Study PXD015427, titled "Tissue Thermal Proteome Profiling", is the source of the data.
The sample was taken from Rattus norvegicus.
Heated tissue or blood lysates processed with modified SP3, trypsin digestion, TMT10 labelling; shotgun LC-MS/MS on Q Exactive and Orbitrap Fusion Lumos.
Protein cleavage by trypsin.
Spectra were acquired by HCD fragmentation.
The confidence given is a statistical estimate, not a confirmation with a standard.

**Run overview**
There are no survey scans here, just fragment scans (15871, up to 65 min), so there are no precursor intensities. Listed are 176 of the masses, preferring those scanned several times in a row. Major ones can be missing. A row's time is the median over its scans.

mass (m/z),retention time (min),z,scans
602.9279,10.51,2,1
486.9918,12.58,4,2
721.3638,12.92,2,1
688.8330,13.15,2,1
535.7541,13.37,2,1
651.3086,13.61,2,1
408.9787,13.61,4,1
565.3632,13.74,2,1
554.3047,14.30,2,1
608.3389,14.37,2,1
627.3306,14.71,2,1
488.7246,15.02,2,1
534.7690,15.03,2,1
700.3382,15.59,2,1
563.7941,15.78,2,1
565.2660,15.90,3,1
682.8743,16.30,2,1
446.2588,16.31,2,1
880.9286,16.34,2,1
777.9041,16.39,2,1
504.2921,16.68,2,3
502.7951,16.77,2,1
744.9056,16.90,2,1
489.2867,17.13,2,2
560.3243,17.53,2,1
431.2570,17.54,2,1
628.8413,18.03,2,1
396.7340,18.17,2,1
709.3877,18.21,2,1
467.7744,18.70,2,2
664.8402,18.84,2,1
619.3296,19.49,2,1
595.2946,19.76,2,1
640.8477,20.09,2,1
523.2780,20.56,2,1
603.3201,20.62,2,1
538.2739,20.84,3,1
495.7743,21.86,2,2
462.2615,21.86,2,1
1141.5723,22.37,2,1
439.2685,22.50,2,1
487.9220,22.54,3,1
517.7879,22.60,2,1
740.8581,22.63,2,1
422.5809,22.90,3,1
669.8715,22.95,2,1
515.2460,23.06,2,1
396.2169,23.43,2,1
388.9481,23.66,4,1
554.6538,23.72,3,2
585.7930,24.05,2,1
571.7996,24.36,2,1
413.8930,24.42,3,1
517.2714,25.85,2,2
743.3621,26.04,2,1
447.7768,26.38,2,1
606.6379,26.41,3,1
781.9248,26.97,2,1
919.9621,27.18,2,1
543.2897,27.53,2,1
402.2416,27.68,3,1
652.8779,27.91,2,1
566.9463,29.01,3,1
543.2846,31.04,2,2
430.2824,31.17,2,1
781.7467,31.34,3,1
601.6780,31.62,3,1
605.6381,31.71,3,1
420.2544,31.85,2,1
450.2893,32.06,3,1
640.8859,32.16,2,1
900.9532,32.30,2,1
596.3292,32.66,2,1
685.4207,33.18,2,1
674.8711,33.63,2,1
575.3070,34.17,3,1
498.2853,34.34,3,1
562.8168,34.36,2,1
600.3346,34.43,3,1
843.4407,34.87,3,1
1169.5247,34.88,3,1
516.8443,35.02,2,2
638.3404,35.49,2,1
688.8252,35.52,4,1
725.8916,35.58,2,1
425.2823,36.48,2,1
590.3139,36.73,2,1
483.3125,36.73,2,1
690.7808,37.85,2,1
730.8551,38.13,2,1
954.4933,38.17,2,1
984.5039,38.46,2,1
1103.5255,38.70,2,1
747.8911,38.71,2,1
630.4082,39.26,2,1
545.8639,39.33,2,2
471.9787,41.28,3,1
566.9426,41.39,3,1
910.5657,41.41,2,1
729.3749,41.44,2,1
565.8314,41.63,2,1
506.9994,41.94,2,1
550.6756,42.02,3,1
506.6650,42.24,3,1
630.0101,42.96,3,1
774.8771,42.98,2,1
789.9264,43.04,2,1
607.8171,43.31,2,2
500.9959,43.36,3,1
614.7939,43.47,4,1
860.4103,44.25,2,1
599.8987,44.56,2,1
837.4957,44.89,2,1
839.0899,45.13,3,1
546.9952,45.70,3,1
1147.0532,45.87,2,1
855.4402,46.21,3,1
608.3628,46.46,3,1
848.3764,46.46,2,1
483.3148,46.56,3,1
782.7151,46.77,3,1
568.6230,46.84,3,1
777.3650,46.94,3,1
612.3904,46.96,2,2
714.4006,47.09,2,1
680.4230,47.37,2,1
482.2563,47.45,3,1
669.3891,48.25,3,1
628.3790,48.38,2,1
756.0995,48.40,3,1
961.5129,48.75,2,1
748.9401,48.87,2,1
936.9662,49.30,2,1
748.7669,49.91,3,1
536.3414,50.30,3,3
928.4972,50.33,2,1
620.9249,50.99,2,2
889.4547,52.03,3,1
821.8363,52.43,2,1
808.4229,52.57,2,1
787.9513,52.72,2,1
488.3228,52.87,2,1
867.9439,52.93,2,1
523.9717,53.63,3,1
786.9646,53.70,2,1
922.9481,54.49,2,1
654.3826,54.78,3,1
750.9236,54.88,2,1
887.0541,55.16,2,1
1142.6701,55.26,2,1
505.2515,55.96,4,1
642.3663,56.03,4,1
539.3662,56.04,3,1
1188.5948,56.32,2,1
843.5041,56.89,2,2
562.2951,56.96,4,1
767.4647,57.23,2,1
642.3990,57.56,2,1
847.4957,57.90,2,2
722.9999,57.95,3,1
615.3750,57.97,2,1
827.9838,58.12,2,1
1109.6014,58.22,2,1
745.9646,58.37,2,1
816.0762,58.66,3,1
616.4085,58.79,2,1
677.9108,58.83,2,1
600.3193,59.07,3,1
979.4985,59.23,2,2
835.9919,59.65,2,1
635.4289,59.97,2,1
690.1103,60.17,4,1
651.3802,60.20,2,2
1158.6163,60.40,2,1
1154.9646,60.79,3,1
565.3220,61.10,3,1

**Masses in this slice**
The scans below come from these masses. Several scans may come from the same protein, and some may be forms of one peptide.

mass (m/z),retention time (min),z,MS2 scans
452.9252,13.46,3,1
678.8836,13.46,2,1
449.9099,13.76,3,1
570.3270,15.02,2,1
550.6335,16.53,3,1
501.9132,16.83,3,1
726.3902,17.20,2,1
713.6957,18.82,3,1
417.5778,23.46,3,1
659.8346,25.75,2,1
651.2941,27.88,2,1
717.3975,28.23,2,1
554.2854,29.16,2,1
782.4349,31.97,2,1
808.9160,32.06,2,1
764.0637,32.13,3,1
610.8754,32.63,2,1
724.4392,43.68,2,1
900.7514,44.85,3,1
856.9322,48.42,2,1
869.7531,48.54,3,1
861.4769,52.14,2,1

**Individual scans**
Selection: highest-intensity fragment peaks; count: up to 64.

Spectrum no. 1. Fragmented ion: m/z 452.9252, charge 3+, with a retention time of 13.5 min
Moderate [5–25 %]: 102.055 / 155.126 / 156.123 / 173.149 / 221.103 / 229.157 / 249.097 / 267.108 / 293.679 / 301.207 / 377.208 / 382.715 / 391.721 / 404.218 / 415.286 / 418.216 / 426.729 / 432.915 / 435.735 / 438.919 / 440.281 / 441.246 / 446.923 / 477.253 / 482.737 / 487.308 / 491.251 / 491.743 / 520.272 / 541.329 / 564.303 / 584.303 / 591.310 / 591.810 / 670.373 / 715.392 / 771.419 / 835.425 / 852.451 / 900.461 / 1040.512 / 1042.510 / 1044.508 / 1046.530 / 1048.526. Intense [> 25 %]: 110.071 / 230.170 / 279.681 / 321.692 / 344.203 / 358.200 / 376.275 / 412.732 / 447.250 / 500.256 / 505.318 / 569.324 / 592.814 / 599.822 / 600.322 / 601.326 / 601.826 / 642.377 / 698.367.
Rank 1: (tmt)-AREEHEK(tmt)
Reliability: almost certain
Protein: Hsc70-interacting protein (St13, P50503)
Matched peaks: 110.071: imm(H); 505.318: y2+; 230.170: cleaved tag; 447.250: precursor-NH3+++; 376.275: y1+; 698.367: b4-NH3+; 358.200: b4++; 642.377: y3+; 569.324: b3-NH3+; 321.692: y3++; 426.729: b5++; 229.157: b2++; 491.251: b6++; 418.216: b5-NH3++; 487.308: y2-H2O+; 293.679: b3++; 102.055: imm(E); 440.281: b2-NH3+; 267.108: internal EH; 715.392: b4+; 377.208: y4-H2O++; 301.207: b1+; 520.272: y6-NH3++; 446.923: precursor-H2O+++; 249.097: internal EH-H2O; 852.451: b5+; 900.461: y5+; 771.419: y4+; 482.737: b6-NH3++; 835.425: b5-NH3+

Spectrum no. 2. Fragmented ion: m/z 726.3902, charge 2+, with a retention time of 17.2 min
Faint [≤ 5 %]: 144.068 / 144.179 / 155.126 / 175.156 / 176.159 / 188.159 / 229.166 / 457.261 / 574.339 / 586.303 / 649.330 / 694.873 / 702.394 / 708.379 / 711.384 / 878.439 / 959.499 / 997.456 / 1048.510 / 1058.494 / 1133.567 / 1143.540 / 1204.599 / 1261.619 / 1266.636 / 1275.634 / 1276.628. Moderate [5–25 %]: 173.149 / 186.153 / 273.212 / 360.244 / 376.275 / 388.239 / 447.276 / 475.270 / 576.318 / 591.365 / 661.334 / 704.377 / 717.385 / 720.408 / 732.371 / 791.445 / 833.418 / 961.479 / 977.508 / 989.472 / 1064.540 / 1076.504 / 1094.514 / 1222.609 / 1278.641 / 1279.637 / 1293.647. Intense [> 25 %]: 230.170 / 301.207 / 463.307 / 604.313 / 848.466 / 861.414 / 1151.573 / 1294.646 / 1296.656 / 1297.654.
Rank 1: (tmt)-ASSEGAEQSK(tmt)
Reliability: almost certain
Protein: Bridging integrator 2 (Bin2, Q68FR2)
Matched peaks: 230.170: cleaved tag; 301.207: b1+; 848.466: y6+; 861.414: b7+; 463.307: y2+; 1151.573: y9+; 604.313: b4+; 717.385: precursor-H2O++; 376.275: y1+; 591.365: y3+; 273.212: a1+; 989.472: b8+; 388.239: b2+; 732.371: b6+; 661.334: b5+; 720.408: y4+; 475.270: b3+; 1064.540: y8+; 576.318: a4+; 1076.504: b9+; 977.508: y7+; 704.377: a6+; 791.445: y5+; 360.244: a2+; 833.418: a7+; 447.276: a3+; 961.479: a8+; 574.339: y3-NH3+; 586.303: b4-H2O+; 702.394: y4-H2O+; 959.499: y7-H2O+; 1048.510: a9+; 1058.494: b9-H2O+; 457.261: b3-H2O+; 1133.567: y9-H2O+

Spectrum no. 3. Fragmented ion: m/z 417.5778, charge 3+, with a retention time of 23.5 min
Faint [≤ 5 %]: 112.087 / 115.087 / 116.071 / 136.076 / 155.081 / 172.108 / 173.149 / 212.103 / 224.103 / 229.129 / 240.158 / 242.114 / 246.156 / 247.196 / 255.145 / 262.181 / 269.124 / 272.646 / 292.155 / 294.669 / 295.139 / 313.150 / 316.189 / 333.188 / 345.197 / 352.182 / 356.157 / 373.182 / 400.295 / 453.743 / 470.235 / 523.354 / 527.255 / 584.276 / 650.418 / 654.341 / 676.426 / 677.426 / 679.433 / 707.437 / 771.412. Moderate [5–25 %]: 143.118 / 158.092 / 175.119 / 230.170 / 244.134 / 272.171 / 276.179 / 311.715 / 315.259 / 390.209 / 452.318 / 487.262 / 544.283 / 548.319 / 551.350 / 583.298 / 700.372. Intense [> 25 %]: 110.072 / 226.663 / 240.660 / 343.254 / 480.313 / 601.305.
Rank 1: (tmt)-LHAVGGPGSAR
Reliability: highly likely
Next best: (tmt)-LHASNQVPR - less likely
Matched peaks under the best match: 240.660: b2++; 480.313: b2+; 601.305: y7+; 343.254: b1+; 110.072: imm(H); 175.119: y1+; 551.350: b3+; 230.170: cleaved tag; 390.209: y4+; 276.179: b3++; 487.262: y5+; 315.259: a1+; 244.134: y5++; 700.372: y8+; 452.318: a2+; 544.283: y6+; 158.092: y1-NH3+; 583.298: y7-H2O+; 584.276: y7-NH3+; 155.081: internal GP; 242.114: internal PGS; 470.235: y5-NH3+; 523.354: a3+; 771.412: y9+; 527.255: y6-NH3+; 112.087: imm(R-NH3); 224.103: internal PGS-H2O; 313.150: internal PGSA; 373.182: y4-NH3+; 229.129: y2-NH3+; 212.103: internal GGP; 269.124: internal GGPG; 333.188: y3+; 707.437: b5+; 246.156: y2+; 272.646: y6++; 650.418: b4+

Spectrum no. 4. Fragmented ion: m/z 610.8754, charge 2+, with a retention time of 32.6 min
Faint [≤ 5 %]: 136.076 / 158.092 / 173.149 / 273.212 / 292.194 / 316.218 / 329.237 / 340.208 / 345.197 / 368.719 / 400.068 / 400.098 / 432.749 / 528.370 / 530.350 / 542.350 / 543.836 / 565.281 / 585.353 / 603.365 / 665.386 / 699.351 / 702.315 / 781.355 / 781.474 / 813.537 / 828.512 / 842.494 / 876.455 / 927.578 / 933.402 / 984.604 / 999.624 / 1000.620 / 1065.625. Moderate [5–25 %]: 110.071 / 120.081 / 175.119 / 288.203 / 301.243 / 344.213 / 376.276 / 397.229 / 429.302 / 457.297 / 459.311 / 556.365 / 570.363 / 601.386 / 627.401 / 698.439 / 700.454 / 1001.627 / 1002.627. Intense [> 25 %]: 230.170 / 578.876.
Rank 1: (tmt)-NIVAAM(ox)K(tmt)
Reliability: almost certain
Protein: Flavin reductase (NADPH) (Blvrb, A0A8I5ZUN1)
Matched peaks: 578.876: precursor-CH4SO++; 230.170: cleaved tag; 344.213: b1+; 457.297: b2+; 601.386: y4-CH4SO+; 698.439: b5+; 376.276: y1+; 700.454: y5-CH4SO+; 459.311: y2-CH4SO+; 556.365: b3+; 429.302: a2+; 627.401: b4+; 530.350: y3-CH4SO+; 316.218: a1+; 528.370: a3+; 813.537: y6-CH4SO+; 781.474: b6-CH4SO+; 665.386: y4+

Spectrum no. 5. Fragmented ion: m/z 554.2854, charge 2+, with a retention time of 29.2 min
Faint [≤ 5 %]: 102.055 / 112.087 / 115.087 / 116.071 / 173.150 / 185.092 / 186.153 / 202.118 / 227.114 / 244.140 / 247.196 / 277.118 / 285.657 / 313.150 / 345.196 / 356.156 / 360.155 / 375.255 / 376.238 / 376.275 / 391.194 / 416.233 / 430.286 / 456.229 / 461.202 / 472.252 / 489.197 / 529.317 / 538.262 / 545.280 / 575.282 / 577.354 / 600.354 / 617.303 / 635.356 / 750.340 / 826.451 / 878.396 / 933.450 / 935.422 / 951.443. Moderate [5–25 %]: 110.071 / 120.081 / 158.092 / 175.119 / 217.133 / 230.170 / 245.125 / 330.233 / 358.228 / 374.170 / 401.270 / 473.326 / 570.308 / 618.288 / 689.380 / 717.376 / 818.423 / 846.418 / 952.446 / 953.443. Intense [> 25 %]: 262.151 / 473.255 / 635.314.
Rank 1: (tmt)-QDPFESR
Reliability: almost certain
Protein: Oxysterol-binding protein (Osbpl11, A6IRL8)
Matched peaks: 635.314: y5+; 473.255: b2+; 262.151: y2+; 230.170: cleaved tag; 175.119: y1+; 358.228: b1+; 120.081: imm(F); 717.376: b4+; 158.092: y1-NH3+; 846.418: b5+; 570.308: b3+; 245.125: y2-NH3+; 330.233: a1+; 374.170: y3-NH3+; 689.380: a4+; 818.423: a5+; 618.288: y5-NH3+; 617.303: y5-H2O+; 112.087: imm(R-NH3); 102.055: imm(E); 277.118: internal FE; 750.340: y6+; 244.140: y2-H2O+; 545.280: precursor-H2O++; 391.194: y3+; 461.202: internal PFES; 933.450: b6+; 489.197: internal DPFE; 360.155: internal DPF; 456.229: b2-NH3+; 538.262: y4+

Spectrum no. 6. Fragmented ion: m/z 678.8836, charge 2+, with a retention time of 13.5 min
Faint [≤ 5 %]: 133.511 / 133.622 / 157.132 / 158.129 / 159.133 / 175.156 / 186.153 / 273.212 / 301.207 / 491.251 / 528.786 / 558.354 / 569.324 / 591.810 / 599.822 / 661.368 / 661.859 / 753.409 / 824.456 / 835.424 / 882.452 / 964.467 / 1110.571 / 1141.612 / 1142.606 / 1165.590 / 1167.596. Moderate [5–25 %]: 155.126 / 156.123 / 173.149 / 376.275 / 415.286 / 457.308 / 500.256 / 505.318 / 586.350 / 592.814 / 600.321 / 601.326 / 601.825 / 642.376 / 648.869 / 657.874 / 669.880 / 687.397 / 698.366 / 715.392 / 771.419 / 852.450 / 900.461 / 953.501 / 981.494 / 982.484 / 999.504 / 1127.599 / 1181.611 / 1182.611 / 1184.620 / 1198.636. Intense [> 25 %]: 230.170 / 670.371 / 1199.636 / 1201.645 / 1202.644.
The same neutral mass as scan 1, in a different charge state and at about the same time. The peaks in common include that scan's b4+, b5+, b6++, y1+, y2+, y3+, y4+ and y5+.
Rank 1: (tmt)-AREEHEK(tmt)
Reliability: almost certain
Protein: Hsc70-interacting protein (St13, P50503)
Matched peaks: 670.371: precursor-NH3++; 230.170: cleaved tag; 376.275: y1+; 715.392: b4+; 642.376: y3+; 981.494: b6+; 669.880: precursor-H2O++; 505.318: y2+; 900.461: y5+; 457.308: b2+; 852.450: b5+; 687.397: a4+; 953.501: a6+; 698.366: b4-NH3+; 771.419: y4+; 586.350: b3+; 569.324: b3-NH3+; 964.467: b6-NH3+; 835.424: b5-NH3+; 753.409: y4-H2O+; 301.207: b1+; 558.354: a3+; 824.456: a5+; 882.452: y5-H2O+; 528.786: y6++; 273.212: a1+; 491.251: b6++

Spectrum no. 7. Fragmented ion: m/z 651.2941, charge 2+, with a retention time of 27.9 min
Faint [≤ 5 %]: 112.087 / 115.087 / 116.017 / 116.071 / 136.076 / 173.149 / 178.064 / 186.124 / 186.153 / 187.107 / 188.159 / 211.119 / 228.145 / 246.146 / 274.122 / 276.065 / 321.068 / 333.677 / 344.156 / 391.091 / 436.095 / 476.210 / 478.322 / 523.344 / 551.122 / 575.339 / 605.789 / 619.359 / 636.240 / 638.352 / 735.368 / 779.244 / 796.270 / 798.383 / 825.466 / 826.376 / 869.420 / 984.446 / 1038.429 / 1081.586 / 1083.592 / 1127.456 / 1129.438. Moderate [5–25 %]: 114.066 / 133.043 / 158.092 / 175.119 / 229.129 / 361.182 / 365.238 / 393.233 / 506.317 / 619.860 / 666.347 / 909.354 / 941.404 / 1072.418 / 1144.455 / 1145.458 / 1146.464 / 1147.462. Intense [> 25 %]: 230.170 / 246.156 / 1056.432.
Rank 1: (tmt)-YLC(cam)C(cam)DDAR
Reliability: almost certain
Protein: Amyloid beta A4 precursor protein-binding family B member 1-interacting protein (Apbb1ip, A0ABK0L790)
Matched peaks: 246.156: y2+; 230.170: cleaved tag; 1056.432: b6+; 175.119: y1+; 393.233: b1+; 506.317: b2+; 361.182: y3+; 941.404: b5+; 158.092: y1-NH3+; 666.347: b3+; 365.238: a1+; 229.129: y2-NH3+; 909.354: y7+; 133.043: imm(C(cam)); 796.270: y6+; 391.091: internal C(cam)DD; 112.087: imm(R-NH3); 638.352: a3+; 478.322: a2+; 551.122: internal C(cam)C(cam)DD; 798.383: a4+; 826.376: b4+; 636.240: y5+; 436.095: internal C(cam)C(cam)D; 321.068: internal C(cam)C(cam); 274.122: internal LC(cam); 779.244: y6-NH3+; 276.065: internal C(cam)D; 344.156: y3-NH3+; 476.210: y4+; 136.076: imm(Y); 228.145: y2-H2O+; 1038.429: b6-H2O+

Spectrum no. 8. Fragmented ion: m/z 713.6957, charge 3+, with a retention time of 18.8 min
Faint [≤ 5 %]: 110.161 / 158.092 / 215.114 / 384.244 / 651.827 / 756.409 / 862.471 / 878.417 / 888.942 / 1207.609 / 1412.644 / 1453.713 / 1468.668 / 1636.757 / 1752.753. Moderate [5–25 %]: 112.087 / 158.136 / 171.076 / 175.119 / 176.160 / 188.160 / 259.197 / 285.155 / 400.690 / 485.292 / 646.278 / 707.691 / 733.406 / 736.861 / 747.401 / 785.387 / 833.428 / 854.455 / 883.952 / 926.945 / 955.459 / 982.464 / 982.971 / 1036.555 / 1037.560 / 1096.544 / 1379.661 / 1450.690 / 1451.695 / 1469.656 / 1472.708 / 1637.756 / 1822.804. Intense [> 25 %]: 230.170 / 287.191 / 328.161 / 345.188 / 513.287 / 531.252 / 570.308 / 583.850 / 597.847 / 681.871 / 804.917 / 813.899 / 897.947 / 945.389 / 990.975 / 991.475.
Rank 1: (tmt)-GPEGPP(ox)GK(tmt)P(ox)GEDGEP(ox)GR
Reliability: more likely than not
Protein: Collagen type V alpha 2 chain (Col5a2, A0ABK0LY08), if the peptide is right
Matched peaks: 531.252: y5+; 230.170: cleaved tag; 345.188: y3+; 597.847: b8++; 804.917: b12++; 897.947: b14++; 945.389: y9+; 570.308: b4+; 328.161: y3-NH3+; 813.899: y14++; 513.287: b3+; 287.191: b1+; 785.387: y13++; 175.119: y1+; 926.945: y16++; 646.278: y6+; 747.401: b11++; 485.292: a3+; 259.197: a1+; 1472.708: y12+; 833.428: b13++; 707.691: precursor-H2O+++; 736.861: y12++; 171.076: internal P(ox)G; 112.087: imm(R-NH3); 651.827: y10++; 158.092: y1-NH3+; 878.417: y15++; 215.114: y2-NH3+; 384.244: b2+; 888.942: b14-H2O++

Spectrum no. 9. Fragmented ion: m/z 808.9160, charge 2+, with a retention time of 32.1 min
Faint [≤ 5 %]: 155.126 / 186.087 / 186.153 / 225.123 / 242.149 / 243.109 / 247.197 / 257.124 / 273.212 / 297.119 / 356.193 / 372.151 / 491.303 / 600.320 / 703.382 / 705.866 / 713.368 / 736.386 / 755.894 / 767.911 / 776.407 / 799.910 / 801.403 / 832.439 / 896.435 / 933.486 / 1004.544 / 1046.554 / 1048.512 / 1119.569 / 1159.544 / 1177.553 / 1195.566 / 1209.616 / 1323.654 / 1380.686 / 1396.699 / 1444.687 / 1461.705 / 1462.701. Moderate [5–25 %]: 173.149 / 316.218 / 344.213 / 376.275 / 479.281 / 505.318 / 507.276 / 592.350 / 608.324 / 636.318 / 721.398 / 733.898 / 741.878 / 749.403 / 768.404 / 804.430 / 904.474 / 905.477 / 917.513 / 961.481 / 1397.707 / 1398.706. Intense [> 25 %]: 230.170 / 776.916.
Rank 1: (tmt)-NYELM(ox)ESEK(tmt)
Reliability: almost certain
Protein: Erlin-2 (Erlin2, B5DEH2)
Matched peaks: 776.916: precursor-CH4SO++; 230.170: cleaved tag; 376.275: y1+; 636.318: b3+; 344.213: b1+; 749.403: b4+; 592.350: y3+; 804.430: y5-CH4SO+; 721.398: y4+; 479.281: a2+; 917.513: y6-CH4SO+; 507.276: b2+; 316.218: a1+; 961.481: b6-CH4SO+; 505.318: y2+; 608.324: a3+; 832.439: b5-CH4SO+; 1209.616: y8-CH4SO+; 1046.554: y7-CH4SO+; 1177.553: b8-CH4SO+; 703.382: y4-H2O+; 1048.512: b7-CH4SO+; 799.910: precursor-H2O++; 896.435: b5+

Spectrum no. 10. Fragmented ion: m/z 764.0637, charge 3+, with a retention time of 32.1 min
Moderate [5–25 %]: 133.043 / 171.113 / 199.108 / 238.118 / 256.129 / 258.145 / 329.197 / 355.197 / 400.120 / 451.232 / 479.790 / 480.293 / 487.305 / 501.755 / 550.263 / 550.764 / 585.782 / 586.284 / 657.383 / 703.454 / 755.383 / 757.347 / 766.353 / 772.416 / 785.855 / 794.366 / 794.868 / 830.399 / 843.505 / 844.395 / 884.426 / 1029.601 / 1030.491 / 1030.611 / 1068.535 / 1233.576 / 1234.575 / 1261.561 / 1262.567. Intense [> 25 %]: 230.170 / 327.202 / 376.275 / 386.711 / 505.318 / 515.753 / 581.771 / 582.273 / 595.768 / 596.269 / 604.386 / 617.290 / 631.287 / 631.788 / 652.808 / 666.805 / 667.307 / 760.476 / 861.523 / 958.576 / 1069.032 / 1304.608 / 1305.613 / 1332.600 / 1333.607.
Rank 1: (tmt)-GVRDDEEC(cam)AAPTGVVEK(tmt)
Reliability: almost certain
Protein: Similar to novel protein (RGD1559575, F1LVT9)
Matched peaks: 604.386: y3+; 631.788: b9++ isotope; 667.307: b10++ isotope; 596.269: b8++ isotope; 376.275: y1+; 505.318: y2+; 958.576: y7+; 666.805: b10++; 595.768: b8++; 631.287: b9++; 1305.613: a10+ isotope; 760.476: y5+; 230.170: cleaved tag; 386.711: b5++; 1304.608: a10+; 861.523: y6+; 1332.600: b10+; 515.753: b7++; 171.113: internal PT-CO; 199.108: internal PT; 355.197: internal PTGV; 1234.575: a9+ isotope; 703.454: y4+; 256.129: internal PTG; 1233.576: a9+; 1262.567: b9+ isotope; 1261.561: b9+; 238.118: internal PTG-H2O; 329.197: b4++; 451.232: b6++; 1030.491: b7+; 258.145: internal TGV; 794.366: b13++; 772.416: b5+; 133.043: imm(C(cam)); 479.790: y7++; 657.383: b4+; 755.383: b5-NH3+; 757.347: b12-NH3++; 487.305: y2-H2O+; 785.855: b13-NH3++; 884.426: b6-NH3+; 843.505: y6-H2O+

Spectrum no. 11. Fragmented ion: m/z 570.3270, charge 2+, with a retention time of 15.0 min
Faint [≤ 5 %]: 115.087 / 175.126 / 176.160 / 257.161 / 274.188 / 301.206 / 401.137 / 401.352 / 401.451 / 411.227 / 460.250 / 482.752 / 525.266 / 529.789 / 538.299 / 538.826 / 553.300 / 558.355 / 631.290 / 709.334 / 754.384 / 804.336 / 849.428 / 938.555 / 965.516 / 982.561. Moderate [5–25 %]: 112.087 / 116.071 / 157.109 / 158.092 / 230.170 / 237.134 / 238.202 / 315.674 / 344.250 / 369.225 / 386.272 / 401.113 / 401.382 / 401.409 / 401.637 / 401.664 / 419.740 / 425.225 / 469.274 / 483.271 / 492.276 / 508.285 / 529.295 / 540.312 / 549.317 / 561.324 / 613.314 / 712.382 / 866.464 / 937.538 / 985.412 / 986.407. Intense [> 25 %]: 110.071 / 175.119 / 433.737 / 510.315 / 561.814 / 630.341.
Rank 1: (tmt)-REDVHVR
Reliability: more likely than not
Protein: Zinc finger CCCH type containing 13 (Zc3h13, E9PSN4), if the peptide is right
Matched peaks: 175.119: y1+; 561.814: precursor-NH3++; 510.315: y4+; 630.341: b3+; 110.071: imm(H); 433.737: b5++; 230.170: cleaved tag; 158.092: y1-NH3+; 712.382: b4-NH3+; 613.314: b3-NH3+; 112.087: imm(R-NH3); 866.464: b5+; 561.324: precursor-H2O++; 425.225: b5-NH3++; 237.134: internal VH; 483.271: b6++; 386.272: b1+; 157.109: y1-H2O+; 754.384: y6+; 257.161: y2-NH3+; 274.188: y2+

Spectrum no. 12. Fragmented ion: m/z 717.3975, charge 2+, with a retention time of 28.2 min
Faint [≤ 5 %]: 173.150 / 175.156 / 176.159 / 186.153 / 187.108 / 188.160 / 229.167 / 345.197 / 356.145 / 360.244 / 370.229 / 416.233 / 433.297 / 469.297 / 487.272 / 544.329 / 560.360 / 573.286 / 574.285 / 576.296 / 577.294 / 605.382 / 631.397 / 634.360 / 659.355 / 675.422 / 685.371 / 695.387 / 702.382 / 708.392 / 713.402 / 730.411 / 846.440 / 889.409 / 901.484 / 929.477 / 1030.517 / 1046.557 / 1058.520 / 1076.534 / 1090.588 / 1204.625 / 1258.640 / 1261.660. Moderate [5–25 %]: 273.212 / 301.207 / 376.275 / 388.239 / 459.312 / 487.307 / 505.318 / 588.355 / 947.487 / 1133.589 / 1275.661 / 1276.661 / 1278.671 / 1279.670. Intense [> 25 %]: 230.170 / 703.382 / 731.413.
Rank 1: (tmt)-ASVTDPEEK(tmt)
Reliability: almost certain
Protein: Sister chromatid cohesion protein PDS5 homolog B (Pds5b, Q6TRW4)
Matched peaks: 731.413: y4+; 703.382: b5+; 230.170: cleaved tag; 376.275: y1+; 388.239: b2+; 301.207: b1+; 505.318: y2+; 487.307: b3+; 273.212: a1+; 459.312: a3+; 588.355: b4+; 947.487: y6+; 1133.589: y8+; 846.440: y5+; 929.477: b7+; 1058.520: b8+; 685.371: b5-H2O+; 360.244: a2+; 708.392: precursor-H2O++; 713.402: y4-H2O+; 634.360: y3+; 1046.557: y7+; 469.297: b3-H2O+; 901.484: a7+; 187.108: internal SV; 560.360: a4+; 370.229: b2-H2O+; 356.145: internal PEE

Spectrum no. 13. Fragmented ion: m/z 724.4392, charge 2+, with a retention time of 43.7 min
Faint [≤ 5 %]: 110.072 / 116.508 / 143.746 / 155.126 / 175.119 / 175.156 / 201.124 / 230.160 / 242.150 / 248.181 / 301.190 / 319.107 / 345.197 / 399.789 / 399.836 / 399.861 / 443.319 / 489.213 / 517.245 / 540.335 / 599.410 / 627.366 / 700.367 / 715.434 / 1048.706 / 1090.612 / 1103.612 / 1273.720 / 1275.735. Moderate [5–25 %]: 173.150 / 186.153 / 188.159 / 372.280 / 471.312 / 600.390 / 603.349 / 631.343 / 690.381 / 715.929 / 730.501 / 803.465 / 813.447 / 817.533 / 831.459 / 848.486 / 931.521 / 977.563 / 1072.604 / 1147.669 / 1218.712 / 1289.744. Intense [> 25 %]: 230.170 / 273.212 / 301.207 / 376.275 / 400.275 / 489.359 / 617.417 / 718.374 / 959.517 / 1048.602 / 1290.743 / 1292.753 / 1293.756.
Rank 1: (tmt)-AVAC(cam)SLQIK(tmt)
Reliability: almost certain
Protein: Reversion-inducing-cysteine-rich protein with kazal motifs (Reck, A0A8I5ZRL0)
Matched peaks: 230.170: cleaved tag; 301.207: b1+; 376.275: y1+; 400.275: b2+; 959.517: b7+; 1048.602: y7+; 489.359: y2+; 273.212: a1+; 718.374: b5+; 617.417: y3+; 471.312: b3+; 831.459: b6+; 977.563: y6+; 631.343: b4+; 817.533: y5+; 1147.669: y8+; 1072.604: b8+; 372.280: a2+; 730.501: y4+; 715.929: precursor-NH3++; 931.521: a7+; 603.349: a4+; 803.465: a6+; 690.381: a5+; 813.447: b6-H2O+; 600.390: y3-NH3+; 700.367: b5-H2O+; 715.434: precursor-H2O++; 443.319: a3+; 242.150: internal LQ; 319.107: internal AC(cam)S; 599.410: y3-H2O+; 201.124: internal SL; 489.213: internal C(cam)SLQ

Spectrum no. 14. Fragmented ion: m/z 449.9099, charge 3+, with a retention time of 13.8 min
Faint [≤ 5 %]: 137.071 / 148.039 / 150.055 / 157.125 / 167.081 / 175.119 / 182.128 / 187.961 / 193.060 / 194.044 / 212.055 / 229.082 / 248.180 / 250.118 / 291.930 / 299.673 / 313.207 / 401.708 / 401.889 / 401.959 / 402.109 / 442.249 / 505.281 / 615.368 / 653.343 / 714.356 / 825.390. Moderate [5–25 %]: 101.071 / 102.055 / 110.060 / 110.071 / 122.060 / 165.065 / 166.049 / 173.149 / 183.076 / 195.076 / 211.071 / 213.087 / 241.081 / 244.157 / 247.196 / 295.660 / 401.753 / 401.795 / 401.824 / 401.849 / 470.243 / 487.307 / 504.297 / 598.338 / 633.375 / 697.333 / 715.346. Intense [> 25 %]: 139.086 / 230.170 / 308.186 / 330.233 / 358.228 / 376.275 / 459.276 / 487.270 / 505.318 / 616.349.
Rank 1: none found

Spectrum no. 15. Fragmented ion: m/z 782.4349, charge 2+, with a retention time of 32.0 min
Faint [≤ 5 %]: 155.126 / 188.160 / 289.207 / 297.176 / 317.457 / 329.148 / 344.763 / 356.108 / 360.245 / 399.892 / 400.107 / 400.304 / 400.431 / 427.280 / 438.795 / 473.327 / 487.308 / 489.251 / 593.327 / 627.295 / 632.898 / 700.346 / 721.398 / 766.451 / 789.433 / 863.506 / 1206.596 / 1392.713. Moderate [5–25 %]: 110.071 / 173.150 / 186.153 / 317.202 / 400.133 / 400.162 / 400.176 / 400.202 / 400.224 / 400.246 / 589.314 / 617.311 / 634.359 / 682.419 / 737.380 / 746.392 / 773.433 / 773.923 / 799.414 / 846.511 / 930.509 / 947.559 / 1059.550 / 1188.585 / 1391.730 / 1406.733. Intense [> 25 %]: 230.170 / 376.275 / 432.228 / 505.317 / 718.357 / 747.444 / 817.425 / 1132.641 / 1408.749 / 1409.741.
Rank 1: (tmt)-SN(deam)GQTVIEEK(tmt)
Reliability: almost certain
Protein: Rho guanine nucleotide exchange factor 7 (Arhgef7, O55043)
Matched peaks: 230.170: cleaved tag; 376.275: y1+; 432.228: b2+; 817.425: b6+; 1132.641: y8+; 718.357: b5+; 505.317: y2+; 747.444: y4+; 634.359: y3+; 773.433: precursor-H2O++; 930.509: b7+; 1188.585: b9+; 1059.550: b8+; 617.311: b4+; 773.923: precursor-NH3++; 589.314: a4+; 846.511: y5+; 947.559: y6+; 317.202: b1+; 799.414: b6-H2O+; 489.251: b3+; 789.433: a6+; 289.207: a1+; 700.346: b5-H2O+; 487.308: y2-H2O+

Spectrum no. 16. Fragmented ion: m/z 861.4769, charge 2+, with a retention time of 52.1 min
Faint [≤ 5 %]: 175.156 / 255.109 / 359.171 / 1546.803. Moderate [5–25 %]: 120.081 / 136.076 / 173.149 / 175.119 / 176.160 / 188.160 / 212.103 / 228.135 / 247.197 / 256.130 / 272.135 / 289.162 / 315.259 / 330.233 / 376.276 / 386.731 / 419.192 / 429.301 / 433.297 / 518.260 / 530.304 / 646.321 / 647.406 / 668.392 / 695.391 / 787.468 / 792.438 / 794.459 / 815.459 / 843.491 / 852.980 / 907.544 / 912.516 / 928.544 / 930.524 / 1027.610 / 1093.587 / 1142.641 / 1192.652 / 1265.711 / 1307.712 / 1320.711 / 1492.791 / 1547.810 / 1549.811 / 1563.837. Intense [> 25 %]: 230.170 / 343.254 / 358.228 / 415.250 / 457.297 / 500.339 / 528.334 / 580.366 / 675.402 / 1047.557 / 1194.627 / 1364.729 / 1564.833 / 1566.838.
Rank 1: (tmt)-QGIFPASYVQINR
Reliability: almost certain
Protein: Vinexin (Sorbs3, A6HTJ5)
Matched peaks: 230.170: cleaved tag; 1047.557: y9+; 415.250: b2+; 528.334: b3+; 675.402: b4+; 1194.627: y10+; 1364.729: y12+; 500.339: a3+; 358.228: b1+; 330.233: a1+; 175.119: y1+; 136.076: imm(Y); 930.524: b7+; 272.135: y2-NH3+; 647.406: a4+; 1093.587: b8+; 1192.652: b9+; 912.516: b7-H2O+; 1307.712: y11+; 120.081: imm(F); 843.491: b6+; 228.135: internal VQ; 518.260: internal PASYV; 646.321: internal PASYVQ; 1320.711: b10+; 256.130: internal PAS; 419.192: internal PASY; 792.438: y6+; 530.304: y4+; 289.162: y2+
Probable co-eluting peptide: (tmt)-LNPNFLVDFGK(tmt) [z=2] - 376.276: y1+; 433.297: y2+; 457.297: b2+; 580.366: y3+; 668.392: b4+; 695.391: y4+; 794.459: y5+; 815.459: b5+; 907.544: y6+; 928.544: b6+; 1027.610: b7+; 1142.641: b8+; 1265.711: y9+

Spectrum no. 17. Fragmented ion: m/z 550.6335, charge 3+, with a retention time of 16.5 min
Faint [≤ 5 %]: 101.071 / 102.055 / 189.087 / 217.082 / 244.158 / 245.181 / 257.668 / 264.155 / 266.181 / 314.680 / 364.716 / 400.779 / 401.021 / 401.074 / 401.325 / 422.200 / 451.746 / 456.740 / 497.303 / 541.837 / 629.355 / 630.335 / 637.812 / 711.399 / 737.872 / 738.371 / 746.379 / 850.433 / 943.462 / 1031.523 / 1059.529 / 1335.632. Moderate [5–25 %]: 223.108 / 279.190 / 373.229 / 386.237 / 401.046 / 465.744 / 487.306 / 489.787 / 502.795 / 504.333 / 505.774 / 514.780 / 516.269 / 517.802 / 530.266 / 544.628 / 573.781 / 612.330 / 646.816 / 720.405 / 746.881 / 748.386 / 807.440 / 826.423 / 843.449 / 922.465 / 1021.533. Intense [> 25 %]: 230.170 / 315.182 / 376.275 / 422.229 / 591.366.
Rank 1: (tmt)-RQDVDSESQK(tmt)
Reliability: almost certain
Protein: Zinc finger CCCH type containing 13 (Zc3h13, E9PSN4)
Matched peaks: 315.182: b3++; 422.229: b5++; 591.366: y3+; 230.170: cleaved tag; 376.275: y1+; 807.440: y5+; 612.330: b3-NH3+; 530.266: b7++; 504.333: y2+; 544.628: precursor-H2O+++; 843.449: b5+; 487.306: y2-NH3+; 826.423: b5-NH3+; 573.781: b8++; 1021.533: y7+; 465.744: b6++; 922.465: y6+; 720.405: y4+; 217.082: internal SE; 102.055: imm(E); 711.399: b4-NH3+; 629.355: b3+; 257.668: b2++; 497.303: b2-NH3+; 637.812: b9++; 1059.529: b7+; 189.087: internal SE-CO; 1031.523: a7+; 244.158: y2-NH3++; 456.740: b6-H2O++; 101.071: imm(Q); 364.716: b4++

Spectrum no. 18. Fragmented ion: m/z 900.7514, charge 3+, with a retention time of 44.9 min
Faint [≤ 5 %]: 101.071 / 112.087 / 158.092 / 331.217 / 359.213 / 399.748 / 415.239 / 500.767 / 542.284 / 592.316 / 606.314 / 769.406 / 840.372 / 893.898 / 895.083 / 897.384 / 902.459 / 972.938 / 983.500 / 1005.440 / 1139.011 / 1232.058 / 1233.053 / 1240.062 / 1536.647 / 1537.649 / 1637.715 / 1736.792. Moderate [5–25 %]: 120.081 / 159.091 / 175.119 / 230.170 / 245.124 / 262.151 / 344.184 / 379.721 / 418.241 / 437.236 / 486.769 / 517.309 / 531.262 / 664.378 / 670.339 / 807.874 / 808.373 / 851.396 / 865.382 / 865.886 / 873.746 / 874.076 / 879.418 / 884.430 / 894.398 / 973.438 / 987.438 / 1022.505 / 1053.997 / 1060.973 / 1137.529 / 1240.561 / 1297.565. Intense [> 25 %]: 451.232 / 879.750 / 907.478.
Rank 1: (tmt)-EGDRVDVM(ox)QQC(cam)DDGWFVGVSR
Reliability: almost certain
Protein: Vinexin (Sorbs3, A6HTJ5)
Matched peaks: 451.232: b6++; 907.478: y8+; 1022.505: y9+; 175.119: y1+; 418.241: y4+; 884.430: b6-NH3+; 159.091: imm(W); 531.262: b3+; 879.418: precursor-CH4SO+++; 664.378: y6+; 120.081: imm(F); 517.309: y5+; 230.170: cleaved tag; 1297.565: y11+; 670.339: b4-NH3+; 245.124: y2-NH3+; 1137.529: y10+; 262.151: y2+; 344.184: b4++; 359.213: b1+; 983.500: b7-NH3+; 112.087: imm(R-NH3); 897.384: b13++; 331.217: a1+; 500.767: b7++; 158.092: y1-NH3+; 101.071: imm(Q); 1537.649: y13-NH3+ isotope; 1536.647: y13-NH3+; 769.406: b5-NH3+

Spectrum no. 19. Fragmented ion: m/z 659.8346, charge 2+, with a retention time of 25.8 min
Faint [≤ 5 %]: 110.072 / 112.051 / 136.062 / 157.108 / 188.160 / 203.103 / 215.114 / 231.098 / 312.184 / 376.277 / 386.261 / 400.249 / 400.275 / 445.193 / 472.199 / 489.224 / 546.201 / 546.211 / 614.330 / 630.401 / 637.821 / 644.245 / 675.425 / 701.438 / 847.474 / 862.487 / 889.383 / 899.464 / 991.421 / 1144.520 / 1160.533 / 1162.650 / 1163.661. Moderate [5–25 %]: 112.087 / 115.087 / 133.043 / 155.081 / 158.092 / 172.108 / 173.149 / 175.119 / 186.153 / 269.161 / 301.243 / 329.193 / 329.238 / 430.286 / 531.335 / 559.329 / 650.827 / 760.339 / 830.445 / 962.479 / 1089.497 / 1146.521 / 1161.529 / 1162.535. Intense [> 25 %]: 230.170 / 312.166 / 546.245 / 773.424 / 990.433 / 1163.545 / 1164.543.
Rank 1: (tmt)-VTEVDGC(cam)PGR
Reliability: almost certain
Protein: Nuclear transcription factor, X-box binding-like 1 (Nfxl1, F1LNF3)
Matched peaks: 546.245: y5+; 230.170: cleaved tag; 312.166: y3-NH3+; 773.424: b5+; 990.433: y9+; 329.238: b1+; 559.329: b3+; 175.119: y1+; 301.243: a1+; 329.193: y3+; 830.445: b6+; 760.339: y7+; 430.286: b2+; 158.092: y1-NH3+; 133.043: imm(C(cam)); 155.081: internal PG; 650.827: precursor-H2O++; 531.335: a3+; 112.087: imm(R-NH3); 889.383: y8+; 215.114: y2-NH3+; 231.098: internal TE; 489.224: y4+; 472.199: y4-NH3+; 445.193: y8++; 644.245: y6-NH3+; 157.108: y1-H2O+; 203.103: internal TE-CO

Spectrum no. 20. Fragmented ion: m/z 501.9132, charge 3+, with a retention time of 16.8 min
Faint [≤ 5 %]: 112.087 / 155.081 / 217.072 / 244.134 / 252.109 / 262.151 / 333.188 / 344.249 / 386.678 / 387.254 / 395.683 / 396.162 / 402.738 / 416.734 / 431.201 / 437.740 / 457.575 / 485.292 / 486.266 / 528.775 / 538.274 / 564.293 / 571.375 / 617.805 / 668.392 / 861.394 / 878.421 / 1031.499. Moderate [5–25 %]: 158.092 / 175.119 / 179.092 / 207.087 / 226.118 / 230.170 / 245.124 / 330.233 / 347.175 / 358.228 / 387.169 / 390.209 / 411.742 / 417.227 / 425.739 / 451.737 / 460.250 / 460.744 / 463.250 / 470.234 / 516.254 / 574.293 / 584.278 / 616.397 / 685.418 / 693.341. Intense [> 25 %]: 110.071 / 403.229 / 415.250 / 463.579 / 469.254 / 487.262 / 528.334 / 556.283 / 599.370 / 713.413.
Rank 1: (tmt)-QGLANHS(ph)PGASR
Reliability: almost certain
Protein: Amyloid beta A4 precursor protein-binding family B member 1-interacting protein (Apbb1ip, A0ABK0L790)
Matched peaks: 487.262: y5+; 110.071: imm(H); 713.413: b5+; 528.334: b3+; 599.370: b4+; 469.254: precursor-H3PO4+++; 556.283: y6-H3PO4+; 415.250: b2+; 175.119: y1+; 347.175: y7-H3PO4++; 460.250: b7-H3PO4++; 358.228: b1+; 230.170: cleaved tag; 417.227: b6-NH3++; 693.341: y7-H3PO4+; 390.209: y4+; 425.739: b6++; 685.418: a5+; 158.092: y1-NH3+; 470.234: y5-NH3+; 226.118: internal PGA; 330.233: a1+; 245.124: y2-NH3+; 387.254: a2+; 396.162: y7++; 155.081: internal PG; 262.151: y2+; 112.087: imm(R-NH3); 333.188: y3+; 571.375: a4+; 244.134: y5++; 252.109: internal NH; 416.734: b6-H2O++; 878.421: y9-H3PO4+

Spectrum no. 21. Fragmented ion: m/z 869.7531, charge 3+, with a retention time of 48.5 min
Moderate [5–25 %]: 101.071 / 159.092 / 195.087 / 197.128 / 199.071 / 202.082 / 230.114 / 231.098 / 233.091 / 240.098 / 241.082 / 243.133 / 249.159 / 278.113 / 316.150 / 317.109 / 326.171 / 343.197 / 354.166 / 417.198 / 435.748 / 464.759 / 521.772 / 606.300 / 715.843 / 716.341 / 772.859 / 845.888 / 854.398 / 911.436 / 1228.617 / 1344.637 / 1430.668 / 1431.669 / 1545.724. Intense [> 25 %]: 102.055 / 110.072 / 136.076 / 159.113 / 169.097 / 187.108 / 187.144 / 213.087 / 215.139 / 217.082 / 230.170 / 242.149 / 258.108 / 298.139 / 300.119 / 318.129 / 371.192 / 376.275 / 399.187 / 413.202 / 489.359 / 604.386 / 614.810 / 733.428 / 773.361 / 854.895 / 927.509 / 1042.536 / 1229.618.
Rank 1: VSETLQEIYNSDWDGHEDLK(tmt)
Reliability: almost certain
Protein: Bridging integrator 2 (Bin2, Q68FR2)
Matched peaks: 489.359: y2+; 136.076: imm(Y); 376.275: y1+; 733.428: y4+; 300.119: internal SET-H2O; 927.509: y6+; 604.386: y3+; 258.108: internal QE; 318.129: internal SET; 1042.536: y7+; 230.170: cleaved tag; 215.139: internal TL; 371.192: internal LQE; 217.082: internal SE; 187.108: b2+; 399.187: b4-H2O+; 298.139: b3-H2O+; 213.087: internal ET-H2O; 187.144: internal TL-CO; 102.055: imm(E); 169.097: b2-H2O+; 110.072: imm(H); 1229.618: y8+ isotope; 242.149: internal LQ; 159.113: a2+; 614.810: y8++; 773.361: y11++ isotope; 278.113: internal YN; 159.092: imm(W); 854.398: y12++; 197.128: internal TL-H2O; 1228.617: y8+; 716.341: y10++ isotope; 240.098: internal QE-H2O; 417.198: b4+; 715.843: y10++; 1431.669: y10+ isotope; 199.071: internal SE-H2O; 343.197: internal TLQ; 521.772: y7++; 101.071: imm(Q); 435.748: y5++; 772.859: y11++; 202.082: internal NS; 845.888: y12-NH3++; 195.087: internal GH; 231.098: internal ET; 230.114: internal QE-CO; 606.300: y8-NH3++; 1430.668: y10+; 317.109: internal NSD; 243.133: internal EI; 316.150: b3+

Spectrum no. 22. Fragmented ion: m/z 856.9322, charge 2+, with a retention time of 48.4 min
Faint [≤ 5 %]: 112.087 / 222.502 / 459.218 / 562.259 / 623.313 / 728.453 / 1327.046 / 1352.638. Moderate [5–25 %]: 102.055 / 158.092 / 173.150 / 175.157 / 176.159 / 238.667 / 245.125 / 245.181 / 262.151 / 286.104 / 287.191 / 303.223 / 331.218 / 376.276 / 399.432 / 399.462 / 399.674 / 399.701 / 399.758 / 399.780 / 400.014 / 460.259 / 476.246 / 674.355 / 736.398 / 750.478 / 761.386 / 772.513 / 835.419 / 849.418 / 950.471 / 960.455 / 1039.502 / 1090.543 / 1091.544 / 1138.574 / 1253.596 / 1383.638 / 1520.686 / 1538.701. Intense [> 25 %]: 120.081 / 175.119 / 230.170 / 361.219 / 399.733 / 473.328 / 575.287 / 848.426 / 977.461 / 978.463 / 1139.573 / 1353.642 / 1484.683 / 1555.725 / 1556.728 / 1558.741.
Rank 1: (tmt)-TEDVSSEIFDVSR
Reliability: almost certain
Protein: TSC22 domain family, member 2 (Tsc22d2, D3ZDW3)
Matched peaks: 361.219: y3+; 230.170: cleaved tag; 575.287: b3+; 175.119: y1+; 848.426: b6+; 978.463: b7+ isotope; 977.461: b7+; 120.081: imm(F); 674.355: b4+; 331.218: b1+; 1138.574: y10+; 245.125: y2-NH3+; 1039.502: y9+; 761.386: b5+; 303.223: a1+; 736.398: y6+; 460.259: b2+; 158.092: y1-NH3+; 262.151: y2+; 1253.596: y11+; 1090.543: b8+; 476.246: y4+; 102.055: imm(E); 623.313: y5+; 112.087: imm(R-NH3); 1352.638: b10+; 459.218: y4-NH3+

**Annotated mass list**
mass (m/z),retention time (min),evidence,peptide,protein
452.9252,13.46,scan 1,(tmt)-AREEHEK(tmt),St13
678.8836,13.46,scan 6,(tmt)-AREEHEK(tmt),St13
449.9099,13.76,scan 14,unlabelled,-
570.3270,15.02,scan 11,(tmt)-REDVHVR (uncertain),"Zc3h13, if the peptide is right"
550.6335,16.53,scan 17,(tmt)-RQDVDSESQK(tmt),Zc3h13
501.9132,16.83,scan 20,(tmt)-QGLANHS(ph)PGASR,Apbb1ip
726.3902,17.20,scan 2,(tmt)-ASSEGAEQSK(tmt),Bin2
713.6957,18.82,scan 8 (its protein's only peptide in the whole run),(tmt)-GPEGPP(ox)GK(tmt)P(ox)GEDGEP(ox)GR (uncertain),"Col5a2, if the peptide is right (rests on one peptide)"
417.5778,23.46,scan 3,(tmt)-LHAVGGPGSAR,-
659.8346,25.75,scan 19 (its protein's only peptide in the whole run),(tmt)-VTEVDGC(cam)PGR,Nfxl1 (rests on one peptide)
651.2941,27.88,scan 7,(tmt)-YLC(cam)C(cam)DDAR,Apbb1ip
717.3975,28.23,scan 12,(tmt)-ASVTDPEEK(tmt),Pds5b
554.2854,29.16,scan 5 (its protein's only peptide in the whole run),(tmt)-QDPFESR,Osbpl11 (rests on one peptide)
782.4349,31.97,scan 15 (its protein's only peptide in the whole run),(tmt)-SN(deam)GQTVIEEK(tmt),Arhgef7 (rests on one peptide)
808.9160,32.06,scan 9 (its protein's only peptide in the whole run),(tmt)-NYELM(ox)ESEK(tmt),Erlin2 (rests on one peptide)
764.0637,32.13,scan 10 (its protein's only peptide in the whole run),(tmt)-GVRDDEEC(cam)AAPTGVVEK(tmt),Similar to novel protein (F1LVT9) (rests on one peptide)
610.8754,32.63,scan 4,(tmt)-NIVAAM(ox)K(tmt),Blvrb
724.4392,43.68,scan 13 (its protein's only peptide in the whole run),(tmt)-AVAC(cam)SLQIK(tmt),Reck (rests on one peptide)
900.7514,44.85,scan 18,(tmt)-EGDRVDVM(ox)QQC(cam)DDGWFVGVSR,Sorbs3
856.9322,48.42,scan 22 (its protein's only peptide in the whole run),(tmt)-TEDVSSEIFDVSR,Tsc22d2 (rests on one peptide)
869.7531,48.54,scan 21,VSETLQEIYNSDWDGHEDLK(tmt),Bin2
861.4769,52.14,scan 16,(tmt)-QGIFPASYVQINR,Sorbs3

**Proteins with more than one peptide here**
- Scans 2 and 21: 2 peptides of Bridging integrator 2 (Bin2, Q68FR2). These scans cover residues 81-100 and 409-418 of its 507 residues.
- Scans 7 and 20: 2 peptides of Amyloid beta A4 precursor protein-binding family B member 1-interacting protein (Apbb1ip, A0ABK0L790). These scans cover residues 409-416 and 504-515 of its 674 residues.
- Scans 16 and 18: 2 peptides of Vinexin (Sorbs3, A6HTJ5). These scans cover residues 565-577 and 697-717 of its 733 residues.